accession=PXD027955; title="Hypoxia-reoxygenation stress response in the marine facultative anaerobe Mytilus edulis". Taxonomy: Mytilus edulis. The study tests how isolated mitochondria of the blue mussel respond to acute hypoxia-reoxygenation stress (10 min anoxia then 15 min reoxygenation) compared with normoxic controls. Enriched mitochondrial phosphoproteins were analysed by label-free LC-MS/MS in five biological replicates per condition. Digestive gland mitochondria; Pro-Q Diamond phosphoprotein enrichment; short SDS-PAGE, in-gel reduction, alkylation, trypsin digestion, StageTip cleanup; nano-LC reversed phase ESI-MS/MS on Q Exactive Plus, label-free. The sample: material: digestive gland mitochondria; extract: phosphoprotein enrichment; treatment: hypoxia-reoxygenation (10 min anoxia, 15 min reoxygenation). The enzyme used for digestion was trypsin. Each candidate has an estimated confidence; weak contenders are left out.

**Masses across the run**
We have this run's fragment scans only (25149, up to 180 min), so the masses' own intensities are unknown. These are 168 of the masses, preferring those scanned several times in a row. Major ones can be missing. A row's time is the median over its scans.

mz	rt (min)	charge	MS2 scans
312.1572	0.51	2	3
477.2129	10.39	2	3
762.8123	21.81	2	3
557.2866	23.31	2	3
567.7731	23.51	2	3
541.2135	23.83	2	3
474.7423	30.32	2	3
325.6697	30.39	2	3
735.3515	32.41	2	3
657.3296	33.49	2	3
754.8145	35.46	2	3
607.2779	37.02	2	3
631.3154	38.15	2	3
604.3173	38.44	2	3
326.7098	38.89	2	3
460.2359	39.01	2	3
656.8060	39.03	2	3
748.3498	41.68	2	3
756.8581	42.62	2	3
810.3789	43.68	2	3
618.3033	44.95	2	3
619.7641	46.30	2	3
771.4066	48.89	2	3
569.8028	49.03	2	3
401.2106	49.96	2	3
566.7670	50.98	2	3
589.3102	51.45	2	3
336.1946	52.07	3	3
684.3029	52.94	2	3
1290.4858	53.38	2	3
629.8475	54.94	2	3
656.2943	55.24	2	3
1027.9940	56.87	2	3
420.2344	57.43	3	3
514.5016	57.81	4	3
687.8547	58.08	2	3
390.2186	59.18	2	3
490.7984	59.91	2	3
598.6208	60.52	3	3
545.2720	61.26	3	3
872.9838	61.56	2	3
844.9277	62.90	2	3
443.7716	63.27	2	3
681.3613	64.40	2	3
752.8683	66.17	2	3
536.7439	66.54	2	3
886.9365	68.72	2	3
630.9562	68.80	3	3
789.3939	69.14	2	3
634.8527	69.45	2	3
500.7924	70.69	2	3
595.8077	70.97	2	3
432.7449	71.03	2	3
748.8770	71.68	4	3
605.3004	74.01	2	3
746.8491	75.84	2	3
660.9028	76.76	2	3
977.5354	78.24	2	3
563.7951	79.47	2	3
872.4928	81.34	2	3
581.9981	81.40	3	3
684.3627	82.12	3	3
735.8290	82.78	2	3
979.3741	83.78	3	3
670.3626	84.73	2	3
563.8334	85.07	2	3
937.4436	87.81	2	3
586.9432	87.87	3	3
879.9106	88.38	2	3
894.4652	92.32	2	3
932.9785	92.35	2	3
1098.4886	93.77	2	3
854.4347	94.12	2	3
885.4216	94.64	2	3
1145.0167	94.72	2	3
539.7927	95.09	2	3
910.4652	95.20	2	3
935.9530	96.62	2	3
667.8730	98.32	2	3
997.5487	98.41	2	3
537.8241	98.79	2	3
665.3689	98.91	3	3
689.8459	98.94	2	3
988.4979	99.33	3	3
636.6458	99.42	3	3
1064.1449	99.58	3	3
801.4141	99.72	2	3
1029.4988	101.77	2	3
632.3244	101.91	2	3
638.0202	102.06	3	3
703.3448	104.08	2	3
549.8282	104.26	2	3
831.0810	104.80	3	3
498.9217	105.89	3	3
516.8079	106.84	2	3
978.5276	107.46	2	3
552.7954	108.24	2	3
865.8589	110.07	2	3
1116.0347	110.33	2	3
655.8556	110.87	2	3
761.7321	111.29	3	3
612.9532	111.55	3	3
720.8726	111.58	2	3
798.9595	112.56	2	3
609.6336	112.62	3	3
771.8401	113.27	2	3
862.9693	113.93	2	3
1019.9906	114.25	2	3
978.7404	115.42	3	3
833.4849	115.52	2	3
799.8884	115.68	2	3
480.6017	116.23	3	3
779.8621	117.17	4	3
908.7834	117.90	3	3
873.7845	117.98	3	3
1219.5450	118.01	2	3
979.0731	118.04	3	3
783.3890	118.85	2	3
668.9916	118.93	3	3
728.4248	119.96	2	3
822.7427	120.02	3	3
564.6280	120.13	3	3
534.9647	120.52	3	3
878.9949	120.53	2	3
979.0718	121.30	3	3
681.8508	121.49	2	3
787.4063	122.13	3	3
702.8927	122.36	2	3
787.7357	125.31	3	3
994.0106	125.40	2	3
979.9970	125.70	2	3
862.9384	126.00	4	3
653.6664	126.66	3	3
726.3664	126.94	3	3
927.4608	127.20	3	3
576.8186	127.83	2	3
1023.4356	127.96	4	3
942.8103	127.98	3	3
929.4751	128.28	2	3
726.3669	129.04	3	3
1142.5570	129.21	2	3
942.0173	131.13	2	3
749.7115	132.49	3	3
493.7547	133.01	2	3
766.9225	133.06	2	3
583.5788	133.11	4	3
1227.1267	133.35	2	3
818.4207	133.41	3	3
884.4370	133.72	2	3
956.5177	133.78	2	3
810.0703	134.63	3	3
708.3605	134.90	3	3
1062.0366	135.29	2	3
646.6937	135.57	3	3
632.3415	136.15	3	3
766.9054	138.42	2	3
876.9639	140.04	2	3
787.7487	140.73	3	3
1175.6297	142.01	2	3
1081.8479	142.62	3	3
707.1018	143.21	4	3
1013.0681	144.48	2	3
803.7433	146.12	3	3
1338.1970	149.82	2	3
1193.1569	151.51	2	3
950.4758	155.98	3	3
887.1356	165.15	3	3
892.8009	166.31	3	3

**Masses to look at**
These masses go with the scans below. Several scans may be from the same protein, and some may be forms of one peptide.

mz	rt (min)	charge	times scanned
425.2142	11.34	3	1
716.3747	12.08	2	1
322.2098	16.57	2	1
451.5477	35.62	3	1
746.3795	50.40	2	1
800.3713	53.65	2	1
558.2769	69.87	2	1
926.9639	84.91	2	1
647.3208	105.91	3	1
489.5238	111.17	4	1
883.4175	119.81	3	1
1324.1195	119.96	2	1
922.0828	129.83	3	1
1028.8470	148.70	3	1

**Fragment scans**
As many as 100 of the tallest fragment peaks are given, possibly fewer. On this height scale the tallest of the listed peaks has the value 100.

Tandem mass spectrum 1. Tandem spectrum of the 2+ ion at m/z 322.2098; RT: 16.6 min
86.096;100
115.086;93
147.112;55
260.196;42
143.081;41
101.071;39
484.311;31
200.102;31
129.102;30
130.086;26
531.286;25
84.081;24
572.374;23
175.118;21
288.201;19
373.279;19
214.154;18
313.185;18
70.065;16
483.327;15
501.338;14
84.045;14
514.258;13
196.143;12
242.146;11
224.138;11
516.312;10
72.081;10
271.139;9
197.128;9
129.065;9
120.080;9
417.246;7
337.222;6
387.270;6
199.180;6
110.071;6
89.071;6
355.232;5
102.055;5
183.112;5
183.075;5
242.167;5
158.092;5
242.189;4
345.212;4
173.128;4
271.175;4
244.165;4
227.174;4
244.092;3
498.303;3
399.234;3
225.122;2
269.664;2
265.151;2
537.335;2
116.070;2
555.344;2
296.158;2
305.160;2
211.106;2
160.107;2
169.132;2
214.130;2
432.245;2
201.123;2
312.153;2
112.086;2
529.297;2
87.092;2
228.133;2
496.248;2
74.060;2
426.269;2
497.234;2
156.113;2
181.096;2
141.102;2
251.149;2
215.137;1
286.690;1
Putative peptide: AAVAALK
Estimated confidence: 35%
Runners-up: AVAAALK, probability 10%; AAAILGK, probability 10%
Peak identities, assuming the first: 86.096 = imm(L/I), 115.086 = a2, 147.112 = y1, 260.196 = y2, 143.081 = b2, 484.311 = y5-NH3, 129.102 = y1-H2O, 130.086 = y1-NH3, 84.081 = imm(K-NH3), 572.374 = y6, 214.154 = a3, 313.185 = b4, 501.338 = y5, 242.146 = b3, 224.138 = b3-H2O, 72.081 = imm(V), 355.232 = internal-VAAL, 555.344 = y6-NH3, 286.690 = y6++

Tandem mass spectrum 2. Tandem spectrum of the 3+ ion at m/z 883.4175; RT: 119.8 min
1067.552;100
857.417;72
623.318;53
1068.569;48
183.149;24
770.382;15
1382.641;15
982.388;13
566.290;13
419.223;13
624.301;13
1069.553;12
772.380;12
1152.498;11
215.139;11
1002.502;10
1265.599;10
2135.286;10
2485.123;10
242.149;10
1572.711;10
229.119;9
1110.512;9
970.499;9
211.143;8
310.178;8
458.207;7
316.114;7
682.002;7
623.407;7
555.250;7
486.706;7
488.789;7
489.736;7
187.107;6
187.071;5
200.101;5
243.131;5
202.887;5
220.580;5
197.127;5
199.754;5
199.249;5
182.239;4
Putative peptide: VGWSASTTSM(ox)QLGEEPLSFGFGGTGK at M+1
Estimated confidence: 85%
Runners-up: VGW(ox)SASTTSMQLGEEPLSFGFGGTGK at M+1, probability 5%
Peak identities, assuming the first: 1067.552 = y11, 857.417 = y9, 623.318 = y7, 183.149 = internal-PL-CO, 770.382 = y8, 1382.641 = y14, 566.290 = y6, 419.223 = y5, 1152.498 = b11, 1265.599 = b12, 242.149 = internal-QL, 970.499 = y10, 211.143 = internal-PL, 316.114 = internal-GEE, 187.107 = y2-NH3, 187.071 = internal-GE

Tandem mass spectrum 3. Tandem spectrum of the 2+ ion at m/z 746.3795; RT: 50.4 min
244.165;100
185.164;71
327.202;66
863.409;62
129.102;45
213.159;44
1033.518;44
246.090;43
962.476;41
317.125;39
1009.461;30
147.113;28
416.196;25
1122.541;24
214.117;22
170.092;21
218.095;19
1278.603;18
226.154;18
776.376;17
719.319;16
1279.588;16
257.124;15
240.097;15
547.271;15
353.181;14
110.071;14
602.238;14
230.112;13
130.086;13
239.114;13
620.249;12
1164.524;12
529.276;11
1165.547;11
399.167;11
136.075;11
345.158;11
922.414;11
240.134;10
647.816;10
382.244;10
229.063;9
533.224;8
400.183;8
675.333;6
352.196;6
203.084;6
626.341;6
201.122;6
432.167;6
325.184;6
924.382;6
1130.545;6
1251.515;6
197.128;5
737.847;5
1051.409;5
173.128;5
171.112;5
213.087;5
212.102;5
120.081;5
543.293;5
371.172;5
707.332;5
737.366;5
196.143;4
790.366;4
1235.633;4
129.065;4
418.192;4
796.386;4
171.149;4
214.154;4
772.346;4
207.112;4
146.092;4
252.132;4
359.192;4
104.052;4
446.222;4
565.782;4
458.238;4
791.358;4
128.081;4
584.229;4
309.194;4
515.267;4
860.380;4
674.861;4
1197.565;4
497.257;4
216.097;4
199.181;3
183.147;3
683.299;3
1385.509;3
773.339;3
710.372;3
Putative peptide: QQIISSQDC(cam)TIAK
Estimated confidence: 90%
Peak identities: 129.102 = y1-H2O, 1009.461 = y9, 147.113 = y1, 1122.541 = y10, 257.124 = b2, 240.097 = b2-NH3, 353.181 = b3-NH3, 130.086 = y1-NH3, 239.114 = b2-H2O, 922.414 = y8, 352.196 = b3-H2O, 201.122 = y2-NH3, 707.332 = y6, 737.366 = precursor-H2O++, 1235.633 = y11
Another precursor seems to contribute: IVNMAVSTQTSDPK [z=2] - 213.159 = b2, 244.165 = y2, 327.202 = b3, 359.192 = y3, 446.222 = y4, 529.276 = b5, 547.271 = y5, 675.333 = y6, 776.376 = y7, 863.409 = y8, 962.476 = y9, 1033.518 = y10, 1278.603 = y12

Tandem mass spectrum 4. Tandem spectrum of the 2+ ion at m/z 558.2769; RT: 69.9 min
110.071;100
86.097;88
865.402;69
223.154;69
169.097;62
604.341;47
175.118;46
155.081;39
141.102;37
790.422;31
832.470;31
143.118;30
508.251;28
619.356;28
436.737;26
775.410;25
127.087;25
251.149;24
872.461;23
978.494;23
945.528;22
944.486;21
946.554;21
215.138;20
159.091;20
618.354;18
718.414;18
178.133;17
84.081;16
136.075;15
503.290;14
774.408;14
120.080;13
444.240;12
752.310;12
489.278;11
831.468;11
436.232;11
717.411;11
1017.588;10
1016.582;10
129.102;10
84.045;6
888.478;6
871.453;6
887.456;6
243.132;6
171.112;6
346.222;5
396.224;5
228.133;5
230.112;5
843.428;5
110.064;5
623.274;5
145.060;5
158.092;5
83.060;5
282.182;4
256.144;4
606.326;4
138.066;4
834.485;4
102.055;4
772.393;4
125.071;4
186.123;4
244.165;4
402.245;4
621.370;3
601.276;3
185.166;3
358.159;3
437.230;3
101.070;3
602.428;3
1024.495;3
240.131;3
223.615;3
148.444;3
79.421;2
Putative peptide: HILEDAFDR
Estimated confidence: 99%
Peak identities: 110.071 = imm(H), 86.097 = imm(L/I), 865.402 = y7, 223.154 = a2, 175.118 = y1, 508.251 = y4, 251.149 = b2, 978.494 = y8, 120.080 = imm(F), 752.310 = y6, 84.045 = imm(E-H2O), 346.222 = b3-H2O, 623.274 = y5, 158.092 = y1-NH3, 102.055 = imm(E), 358.159 = internal-LED
Another precursor seems to contribute: AVGPWTTNLR [z=2] - 171.112 = b2, 228.133 = b3, 402.245 = y3, 503.290 = y4, 604.341 = y5, 790.422 = y6, 944.486 = y8

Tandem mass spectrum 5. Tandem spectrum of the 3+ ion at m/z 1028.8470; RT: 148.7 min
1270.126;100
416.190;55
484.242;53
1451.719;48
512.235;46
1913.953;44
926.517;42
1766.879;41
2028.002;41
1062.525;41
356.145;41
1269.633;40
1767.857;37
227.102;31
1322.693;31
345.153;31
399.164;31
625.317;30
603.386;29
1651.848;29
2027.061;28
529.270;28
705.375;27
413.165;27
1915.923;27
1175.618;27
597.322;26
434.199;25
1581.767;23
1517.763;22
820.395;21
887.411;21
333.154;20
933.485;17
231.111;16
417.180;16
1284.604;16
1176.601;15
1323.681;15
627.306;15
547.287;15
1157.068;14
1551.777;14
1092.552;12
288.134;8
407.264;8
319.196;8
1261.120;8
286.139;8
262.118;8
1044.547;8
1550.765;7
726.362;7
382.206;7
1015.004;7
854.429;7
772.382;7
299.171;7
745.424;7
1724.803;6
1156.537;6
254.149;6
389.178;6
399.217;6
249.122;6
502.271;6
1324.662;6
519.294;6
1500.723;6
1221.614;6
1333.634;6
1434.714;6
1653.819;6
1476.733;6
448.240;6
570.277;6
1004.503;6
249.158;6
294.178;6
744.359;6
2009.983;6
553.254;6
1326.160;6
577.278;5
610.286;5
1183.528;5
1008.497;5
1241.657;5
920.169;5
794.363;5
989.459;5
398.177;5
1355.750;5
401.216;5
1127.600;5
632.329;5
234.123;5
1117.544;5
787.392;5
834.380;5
Putative peptide: ANFTLPEEGVLFDTVEFIELDKEEATK
Estimated confidence: 99%
Peak identities: 1270.126 = y22++ isotope, 416.190 = b4-H2O, 1451.719 = y12, 512.235 = internal-PEEGV, 1913.953 = y16, 1766.879 = y15, 1062.525 = y9, 356.145 = internal-PEE, 1269.633 = y22++, 1322.693 = y11, 625.317 = internal-PEEGVL, 1651.848 = y14, 2027.061 = y17, 529.270 = b5-H2O, 705.375 = y6, 413.165 = internal-PEEG, 1175.618 = y10, 434.199 = b4, 820.395 = y7, 333.154 = b3, 933.485 = y8, 417.180 = b4-NH3, 627.306 = b6-NH3, 547.287 = b5, 319.196 = y3, 1261.120 = y22-NH3++, 286.139 = internal-EGV, 1550.765 = y13, 726.362 = y12++, 519.294 = a5, 1434.714 = y12-NH3, 448.240 = y4, 2009.983 = y17-NH3, 1326.160 = y23++, 577.278 = y5

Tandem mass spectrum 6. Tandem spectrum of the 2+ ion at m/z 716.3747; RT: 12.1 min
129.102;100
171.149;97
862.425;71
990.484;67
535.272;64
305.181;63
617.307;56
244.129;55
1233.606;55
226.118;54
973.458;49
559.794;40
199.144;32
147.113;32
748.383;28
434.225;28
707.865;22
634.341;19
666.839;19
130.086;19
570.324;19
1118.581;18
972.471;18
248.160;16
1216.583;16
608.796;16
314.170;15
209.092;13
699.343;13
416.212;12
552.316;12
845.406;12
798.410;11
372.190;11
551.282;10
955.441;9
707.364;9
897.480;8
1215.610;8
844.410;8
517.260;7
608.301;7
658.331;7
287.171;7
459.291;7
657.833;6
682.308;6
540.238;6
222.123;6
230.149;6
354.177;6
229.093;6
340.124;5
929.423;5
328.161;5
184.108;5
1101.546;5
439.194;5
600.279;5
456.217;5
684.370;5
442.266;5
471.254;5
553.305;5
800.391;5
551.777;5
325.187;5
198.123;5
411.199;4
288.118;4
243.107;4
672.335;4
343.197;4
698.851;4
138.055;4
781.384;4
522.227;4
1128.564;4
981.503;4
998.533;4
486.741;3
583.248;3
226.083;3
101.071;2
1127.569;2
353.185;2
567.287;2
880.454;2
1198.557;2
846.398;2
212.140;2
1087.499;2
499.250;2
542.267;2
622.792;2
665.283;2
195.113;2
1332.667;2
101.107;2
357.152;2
Putative peptide: VVDKQNNVTEGTK
Estimated confidence: 75%
Peak identities: 129.102 = y1-H2O, 171.149 = a2, 862.425 = y8, 990.484 = y9, 535.272 = y5, 305.181 = y3, 617.307 = y11++, 244.129 = internal-DK, 1233.606 = y11, 973.458 = y9-NH3, 559.794 = y10++, 199.144 = b2, 147.113 = y1, 748.383 = y7, 434.225 = y4, 707.865 = precursor-NH3++, 634.341 = y6, 666.839 = y12++, 130.086 = y1-NH3, 570.324 = b5, 1118.581 = y10, 972.471 = y9-H2O, 248.160 = y2, 1216.583 = y11-NH3, 608.796 = y11-NH3++, 314.170 = b3, 416.212 = y4-H2O, 552.316 = b5-H2O, 845.406 = y8-NH3, 798.410 = b7, 372.190 = internal-DKQ, 551.282 = y10-NH3++, 707.364 = precursor-H2O++, 897.480 = b8, 844.410 = y8-H2O, 517.260 = y5-H2O, 608.301 = y11-H2O++, 658.331 = y12-NH3++, 287.171 = y3-H2O, 657.833 = y12-H2O++, 230.149 = y2-H2O, 229.093 = internal-NN, 328.161 = internal-NNV, 1101.546 = y10-NH3, 456.217 = internal-QNNV, 684.370 = b6, 442.266 = b4, 471.254 = internal-VDKQ, 288.118 = internal-TEG, 243.107 = internal-QN, 343.197 = internal-VDK, 781.384 = b7-NH3, 981.503 = b9-NH3, 998.533 = b9, 486.741 = y9-H2O++, 101.071 = imm(Q), 1127.569 = b10, 880.454 = b8-NH3, 1332.667 = y12, 101.107 = imm(K), 357.152 = internal-QNN

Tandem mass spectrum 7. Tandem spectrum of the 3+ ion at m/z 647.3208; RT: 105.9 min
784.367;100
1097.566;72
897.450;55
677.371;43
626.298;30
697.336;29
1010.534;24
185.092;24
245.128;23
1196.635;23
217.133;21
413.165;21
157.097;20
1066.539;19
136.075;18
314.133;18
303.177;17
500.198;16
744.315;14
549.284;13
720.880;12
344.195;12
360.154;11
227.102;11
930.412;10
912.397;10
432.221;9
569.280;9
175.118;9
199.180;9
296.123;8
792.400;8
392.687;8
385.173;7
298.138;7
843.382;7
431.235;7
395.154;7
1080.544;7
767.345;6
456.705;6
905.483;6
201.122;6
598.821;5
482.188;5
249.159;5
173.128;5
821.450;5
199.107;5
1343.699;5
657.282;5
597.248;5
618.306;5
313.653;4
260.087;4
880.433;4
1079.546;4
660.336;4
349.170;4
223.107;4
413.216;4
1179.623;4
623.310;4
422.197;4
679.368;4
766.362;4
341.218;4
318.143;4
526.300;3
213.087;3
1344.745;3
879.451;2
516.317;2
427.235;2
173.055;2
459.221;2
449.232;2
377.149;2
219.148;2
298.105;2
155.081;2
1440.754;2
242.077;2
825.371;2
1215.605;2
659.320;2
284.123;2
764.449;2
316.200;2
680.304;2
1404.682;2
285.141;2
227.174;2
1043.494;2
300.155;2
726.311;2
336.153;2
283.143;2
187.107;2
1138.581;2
Putative peptide: SPEADPFVSLLSAGHEQR
Estimated confidence: 98%
Peak identities: 784.367 = y7, 1097.566 = y10, 897.450 = y8, 626.298 = y5, 697.336 = y6, 1010.534 = y9, 185.092 = b2, 245.128 = internal-PF, 1196.635 = y11, 217.133 = internal-PF-CO, 413.165 = internal-PEAD, 157.097 = a2, 314.133 = b3, 303.177 = y2, 500.198 = b5, 744.315 = b7, 549.284 = y10++, 720.880 = y13++, 344.195 = internal-PFV, 360.154 = internal-DPF, 227.102 = internal-PE, 930.412 = b9, 912.397 = b9-H2O, 432.221 = y3, 569.280 = y4, 175.118 = y1, 199.180 = internal-LL-CO, 296.123 = b3-H2O, 392.687 = y7++, 385.173 = b4, 298.138 = internal-PEA, 843.382 = b8, 1080.544 = y10-NH3, 767.345 = y7-NH3, 201.122 = internal-SL, 598.821 = y11++, 482.188 = b5-H2O, 173.128 = internal-SL-CO, 199.107 = internal-PE-CO, 1343.699 = y12, 657.282 = internal-PEADPF, 597.248 = b6, 618.306 = y17+++, 313.653 = y5++, 880.433 = y8-NH3, 1079.546 = y10-H2O, 349.170 = y6++, 766.362 = y7-H2O, 213.087 = internal-DP, 879.451 = y8-H2O, 459.221 = internal-DPFV, 449.232 = y8++, 1440.754 = y13, 825.371 = b8-H2O, 284.123 = internal-ADP, 680.304 = y6-NH3, 285.141 = y4++, 227.174 = internal-LL, 1043.494 = b10, 726.311 = b7-H2O, 187.107 = internal-VS, 1138.581 = b11-H2O

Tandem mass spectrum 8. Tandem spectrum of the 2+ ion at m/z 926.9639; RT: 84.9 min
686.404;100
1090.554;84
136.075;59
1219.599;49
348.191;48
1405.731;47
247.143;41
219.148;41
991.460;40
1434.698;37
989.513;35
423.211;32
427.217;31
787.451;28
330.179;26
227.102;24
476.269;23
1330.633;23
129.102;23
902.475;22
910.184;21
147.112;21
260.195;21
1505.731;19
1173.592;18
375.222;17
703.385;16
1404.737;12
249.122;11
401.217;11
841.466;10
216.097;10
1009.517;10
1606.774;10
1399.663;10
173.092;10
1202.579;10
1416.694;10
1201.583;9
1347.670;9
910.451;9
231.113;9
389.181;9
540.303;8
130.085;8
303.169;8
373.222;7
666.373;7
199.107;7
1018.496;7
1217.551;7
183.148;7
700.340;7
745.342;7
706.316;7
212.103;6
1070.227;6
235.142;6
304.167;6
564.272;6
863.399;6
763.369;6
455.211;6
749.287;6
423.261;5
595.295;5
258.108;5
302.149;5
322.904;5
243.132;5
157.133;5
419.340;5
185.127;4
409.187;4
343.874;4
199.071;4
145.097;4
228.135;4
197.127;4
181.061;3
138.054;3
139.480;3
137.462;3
Putative peptide: VFTASQETSDTPLTDLK
Estimated confidence: 99%
Peak identities: 686.404 = y6, 1090.554 = y10, 1219.599 = y11, 348.191 = b3, 247.143 = b2, 219.148 = a2, 1434.698 = y13, 989.513 = y9, 427.217 = internal-DTPL, 787.451 = y7, 330.179 = b3-H2O, 476.269 = y4, 1330.633 = y12-NH3, 129.102 = y1-H2O, 902.475 = y8, 147.112 = y1, 260.195 = y2, 1505.731 = y14, 375.222 = y3, 249.122 = internal-FT, 401.217 = b4-H2O, 216.097 = internal-SQ, 1606.774 = y15, 173.092 = internal-TA, 1202.579 = y11-NH3, 1416.694 = y13-H2O, 1201.583 = y11-H2O, 1347.670 = y12, 231.113 = internal-FT-H2O, 540.303 = internal-PLTDL, 130.085 = y1-NH3, 199.107 = internal-TP, 745.342 = b7-H2O, 763.369 = b7, 258.108 = internal-QE, 145.097 = internal-TA-CO

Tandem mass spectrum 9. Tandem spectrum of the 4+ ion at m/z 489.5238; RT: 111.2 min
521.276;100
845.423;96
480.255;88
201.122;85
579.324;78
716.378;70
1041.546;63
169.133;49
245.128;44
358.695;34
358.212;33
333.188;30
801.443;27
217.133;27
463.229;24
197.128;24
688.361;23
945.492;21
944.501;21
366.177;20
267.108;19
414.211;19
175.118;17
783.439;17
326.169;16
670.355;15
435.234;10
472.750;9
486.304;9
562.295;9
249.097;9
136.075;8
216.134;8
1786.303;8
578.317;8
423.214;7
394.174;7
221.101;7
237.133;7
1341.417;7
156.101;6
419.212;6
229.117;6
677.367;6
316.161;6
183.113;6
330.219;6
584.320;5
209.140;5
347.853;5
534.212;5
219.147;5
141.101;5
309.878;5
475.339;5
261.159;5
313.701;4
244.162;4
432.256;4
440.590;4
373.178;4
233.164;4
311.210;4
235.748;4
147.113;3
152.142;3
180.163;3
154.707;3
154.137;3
Putative peptide: DLSKPFILPVEHVFSAR
Estimated confidence: 99%
Peak identities: 521.276 = y9++, 845.423 = y7, 480.255 = y4, 201.122 = a2, 579.324 = y5, 716.378 = y6, 1041.546 = y9, 169.133 = internal-PV-CO, 245.128 = internal-PF, 358.695 = y6++, 358.212 = internal-PFI, 333.188 = y3, 801.443 = b7, 217.133 = internal-PF-CO, 463.229 = y4-NH3, 197.128 = internal-PV, 688.361 = b6, 944.501 = y8, 366.177 = internal-VEH, 267.108 = internal-EH, 414.211 = y7-H2O++, 175.118 = y1, 783.439 = b7-H2O, 326.169 = internal-PVE, 670.355 = b6-H2O, 472.750 = y8++, 486.304 = internal-KPFI, 562.295 = y5-NH3, 249.097 = internal-EH-H2O, 216.134 = internal-SK, 423.214 = y7++, 237.133 = internal-HV, 229.117 = b2, 316.161 = y3-NH3, 209.140 = internal-HV-CO, 347.853 = y9+++, 261.159 = internal-FI, 233.164 = internal-FI-CO

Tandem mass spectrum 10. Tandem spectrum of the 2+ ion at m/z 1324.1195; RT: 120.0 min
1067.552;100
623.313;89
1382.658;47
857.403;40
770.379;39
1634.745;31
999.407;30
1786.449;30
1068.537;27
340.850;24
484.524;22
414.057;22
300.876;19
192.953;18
Putative peptide: VGWSASTTSM(ox)QLGEEPLSFGFGGTGK
Estimated confidence: 60%
Peak identities: 1067.552 = y11, 623.313 = y7, 1382.658 = y14, 857.403 = y9, 770.379 = y8

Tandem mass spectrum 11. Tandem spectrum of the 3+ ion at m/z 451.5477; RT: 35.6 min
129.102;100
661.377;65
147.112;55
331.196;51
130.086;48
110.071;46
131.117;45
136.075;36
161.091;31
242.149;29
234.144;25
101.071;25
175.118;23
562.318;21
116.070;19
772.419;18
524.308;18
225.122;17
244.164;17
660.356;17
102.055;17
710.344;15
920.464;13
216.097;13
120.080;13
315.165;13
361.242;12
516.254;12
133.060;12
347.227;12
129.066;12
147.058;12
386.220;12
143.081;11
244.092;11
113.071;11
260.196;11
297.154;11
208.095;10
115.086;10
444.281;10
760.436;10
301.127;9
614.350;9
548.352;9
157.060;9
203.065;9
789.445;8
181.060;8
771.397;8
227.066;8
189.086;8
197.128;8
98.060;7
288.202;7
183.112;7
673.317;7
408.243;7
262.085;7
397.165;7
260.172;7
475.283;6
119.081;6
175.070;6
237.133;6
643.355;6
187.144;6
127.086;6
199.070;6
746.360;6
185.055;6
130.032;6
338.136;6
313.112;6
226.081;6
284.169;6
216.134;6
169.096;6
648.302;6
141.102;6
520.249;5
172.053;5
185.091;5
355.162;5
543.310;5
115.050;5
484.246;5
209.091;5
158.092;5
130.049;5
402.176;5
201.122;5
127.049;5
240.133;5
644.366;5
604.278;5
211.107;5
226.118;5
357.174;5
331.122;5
Putative peptide: TSDQC(cam)VHYTLK at M+1
Estimated confidence: 98%
Peak identities: 129.102 = y1-H2O, 661.377 = y5, 147.112 = y1, 130.086 = y1-NH3, 110.071 = imm(H), 136.075 = imm(Y), 161.091 = a2, 101.071 = imm(Q), 524.308 = y4, 920.464 = y7, 361.242 = y3, 516.254 = y8-NH3++, 260.196 = y2, 760.436 = y6, 189.086 = b2, 397.165 = internal-C(cam)VH, 643.355 = y5-H2O, 313.112 = internal-SDQ-H2O, 402.176 = internal-HYT, 331.122 = internal-SDQ

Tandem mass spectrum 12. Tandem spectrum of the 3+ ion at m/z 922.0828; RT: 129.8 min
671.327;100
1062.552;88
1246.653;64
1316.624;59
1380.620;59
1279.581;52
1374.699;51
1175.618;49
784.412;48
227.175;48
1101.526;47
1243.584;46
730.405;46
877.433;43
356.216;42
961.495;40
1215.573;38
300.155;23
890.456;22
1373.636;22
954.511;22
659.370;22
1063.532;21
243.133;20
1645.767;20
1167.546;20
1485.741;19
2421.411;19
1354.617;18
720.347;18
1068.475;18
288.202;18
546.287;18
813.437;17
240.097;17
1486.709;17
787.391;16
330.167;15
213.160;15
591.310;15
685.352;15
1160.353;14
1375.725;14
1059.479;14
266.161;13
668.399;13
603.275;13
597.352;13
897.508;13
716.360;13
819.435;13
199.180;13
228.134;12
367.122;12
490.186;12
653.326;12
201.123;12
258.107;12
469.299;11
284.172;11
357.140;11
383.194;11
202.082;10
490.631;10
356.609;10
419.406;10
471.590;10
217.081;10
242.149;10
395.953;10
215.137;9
Putative peptide: DAITDLSADSEC(cam)LEC(cam)EGLIGC(cam)VAHK at M+1
Estimated confidence: 90%
Peak identities: 671.327 = y6, 784.412 = y7, 1243.584 = y11, 300.155 = b3, 954.511 = y9, 1645.767 = y14, 1485.741 = y13, 1354.617 = y12-H2O, 787.391 = b8, 330.167 = internal-ITD, 266.161 = y2-H2O, 897.508 = y8, 716.360 = b7, 284.172 = y2, 383.194 = b4-H2O

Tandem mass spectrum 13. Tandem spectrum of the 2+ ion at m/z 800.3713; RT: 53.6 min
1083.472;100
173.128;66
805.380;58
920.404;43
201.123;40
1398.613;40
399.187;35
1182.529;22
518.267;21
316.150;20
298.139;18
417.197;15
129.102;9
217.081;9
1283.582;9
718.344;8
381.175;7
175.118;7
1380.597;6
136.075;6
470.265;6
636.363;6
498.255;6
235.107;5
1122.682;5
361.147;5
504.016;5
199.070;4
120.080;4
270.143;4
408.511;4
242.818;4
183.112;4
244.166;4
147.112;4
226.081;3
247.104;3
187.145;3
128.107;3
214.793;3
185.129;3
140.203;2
Putative peptide: TVDTVYDSAEQNTR at M+1
Estimated confidence: 99%
Peak identities: 1083.472 = y9, 173.128 = a2, 805.380 = y7, 920.404 = y8, 201.123 = b2, 1398.613 = y12, 399.187 = b4-H2O, 1182.529 = y10, 518.267 = y4, 316.150 = b3, 298.139 = b3-H2O, 417.197 = b4, 217.081 = internal-DT, 1283.582 = y11, 718.344 = y6, 175.118 = y1, 1380.597 = y12-H2O, 136.075 = imm(Y), 498.255 = b5-H2O, 199.070 = internal-DT-H2O, 183.112 = b2-H2O

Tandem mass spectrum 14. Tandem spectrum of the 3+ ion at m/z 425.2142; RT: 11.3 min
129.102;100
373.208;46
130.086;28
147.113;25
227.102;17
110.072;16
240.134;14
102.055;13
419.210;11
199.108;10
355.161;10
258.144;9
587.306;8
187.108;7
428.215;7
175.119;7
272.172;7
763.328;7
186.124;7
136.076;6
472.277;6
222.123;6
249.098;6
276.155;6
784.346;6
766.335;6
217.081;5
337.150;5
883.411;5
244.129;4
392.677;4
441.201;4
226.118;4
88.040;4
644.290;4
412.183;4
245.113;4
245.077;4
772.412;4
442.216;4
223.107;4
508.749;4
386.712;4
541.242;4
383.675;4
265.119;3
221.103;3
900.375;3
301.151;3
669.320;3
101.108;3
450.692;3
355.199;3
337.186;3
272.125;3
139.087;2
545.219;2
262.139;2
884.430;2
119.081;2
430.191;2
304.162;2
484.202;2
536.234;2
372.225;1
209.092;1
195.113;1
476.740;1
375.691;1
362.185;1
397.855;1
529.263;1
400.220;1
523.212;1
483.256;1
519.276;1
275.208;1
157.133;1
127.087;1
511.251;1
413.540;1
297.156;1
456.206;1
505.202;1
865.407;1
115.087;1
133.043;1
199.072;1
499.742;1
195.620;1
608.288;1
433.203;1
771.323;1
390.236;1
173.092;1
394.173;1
Putative peptide: EKDEGKDVPEK
Estimated confidence: 99%
Peak identities: 129.102 = y1-H2O, 373.208 = y3, 130.086 = y1-NH3, 147.113 = y1, 227.102 = internal-PE, 240.134 = b2-H2O, 102.055 = a1, 419.210 = precursor-H2O+++, 199.108 = internal-PE-CO, 355.161 = b3-H2O, 258.144 = b2, 587.306 = y5, 187.108 = y3++, 186.124 = internal-GK, 472.277 = y4, 276.155 = y2, 784.346 = b7-H2O, 217.081 = internal-DE-CO, 883.411 = b8-H2O, 244.129 = internal-KD, 392.677 = b7-H2O++, 441.201 = internal-DVPE, 88.040 = imm(D), 245.077 = internal-DE, 772.412 = y7, 442.216 = b8-H2O++, 508.749 = y9++, 386.712 = y7++, 301.151 = internal-GKD, 669.320 = b6-H2O, 101.108 = imm(K), 355.199 = y3-H2O, 884.430 = y8-NH3, 430.191 = internal-KDEG, 484.202 = b4-H2O, 209.092 = internal-PE-H2O, 400.220 = internal-GKDV, 499.742 = b9++

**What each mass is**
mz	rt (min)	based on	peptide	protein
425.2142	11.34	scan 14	EKDEGKDVPEK	HNRNPUL1 (A0A8S3V861)
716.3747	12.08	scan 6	VVDKQNNVTEGTK (uncertain)	-
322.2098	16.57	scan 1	AAVAALK (only a guess)	-
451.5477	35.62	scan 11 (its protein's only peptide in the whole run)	TSDQC(cam)VHYTLK at M+1	Sema domain-containing protein (A0A8S3TZ98) (rests on one peptide)
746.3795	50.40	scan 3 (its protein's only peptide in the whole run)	QQIISSQDC(cam)TIAK	Ubiquitin carboxyl-terminal hydrolase 24 (A0A8S3TC36) (rests on one peptide)
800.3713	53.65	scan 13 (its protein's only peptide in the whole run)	TVDTVYDSAEQNTR at M+1	PRSS12 (A0A8S3SRX8) (rests on one peptide)
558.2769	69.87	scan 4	HILEDAFDR	mitogen-activated protein kinase (A0A8S3PT16)
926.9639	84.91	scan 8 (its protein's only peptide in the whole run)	VFTASQETSDTPLTDLK	SIAE (A0A8S3SU68) (rests on one peptide)
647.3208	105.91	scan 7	SPEADPFVSLLSAGHEQR	Beta-chimaerin (A0A8S3R277)
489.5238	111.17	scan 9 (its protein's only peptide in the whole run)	DLSKPFILPVEHVFSAR	protein-synthesizing GTPase (A0A8S3R1R2) (rests on one peptide)
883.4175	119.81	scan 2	VGWSASTTSM(ox)QLGEEPLSFGFGGTGK at M+1 (site uncertain)	HNRNPUL1 (A0A8S3V861)
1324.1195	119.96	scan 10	VGWSASTTSM(ox)QLGEEPLSFGFGGTGK (uncertain)	HNRNPUL1 (A0A8S3V861), if the peptide is right
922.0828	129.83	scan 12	DAITDLSADSEC(cam)LEC(cam)EGLIGC(cam)VAHK at M+1	mitogen-activated protein kinase (A0A8S3PT16)
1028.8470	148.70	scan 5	ANFTLPEEGVLFDTVEFIELDKEEATK	HNRNPUL1 (A0A8S3V861)

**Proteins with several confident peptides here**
- Scans 2, 5 and 14: 3 peptides of HNRNPUL1 (MEDL_64913, A0A8S3V861). These scans cover residues 693-718, 956-966 and 973-999 of its 1231 residues. Scan 10 may belong here too.
- Scans 4 and 12: 2 peptides of mitogen-activated protein kinase (MEDL_1455, A0A8S3PT16). These scans cover residues 551-575 and 592-600 of its 726 residues.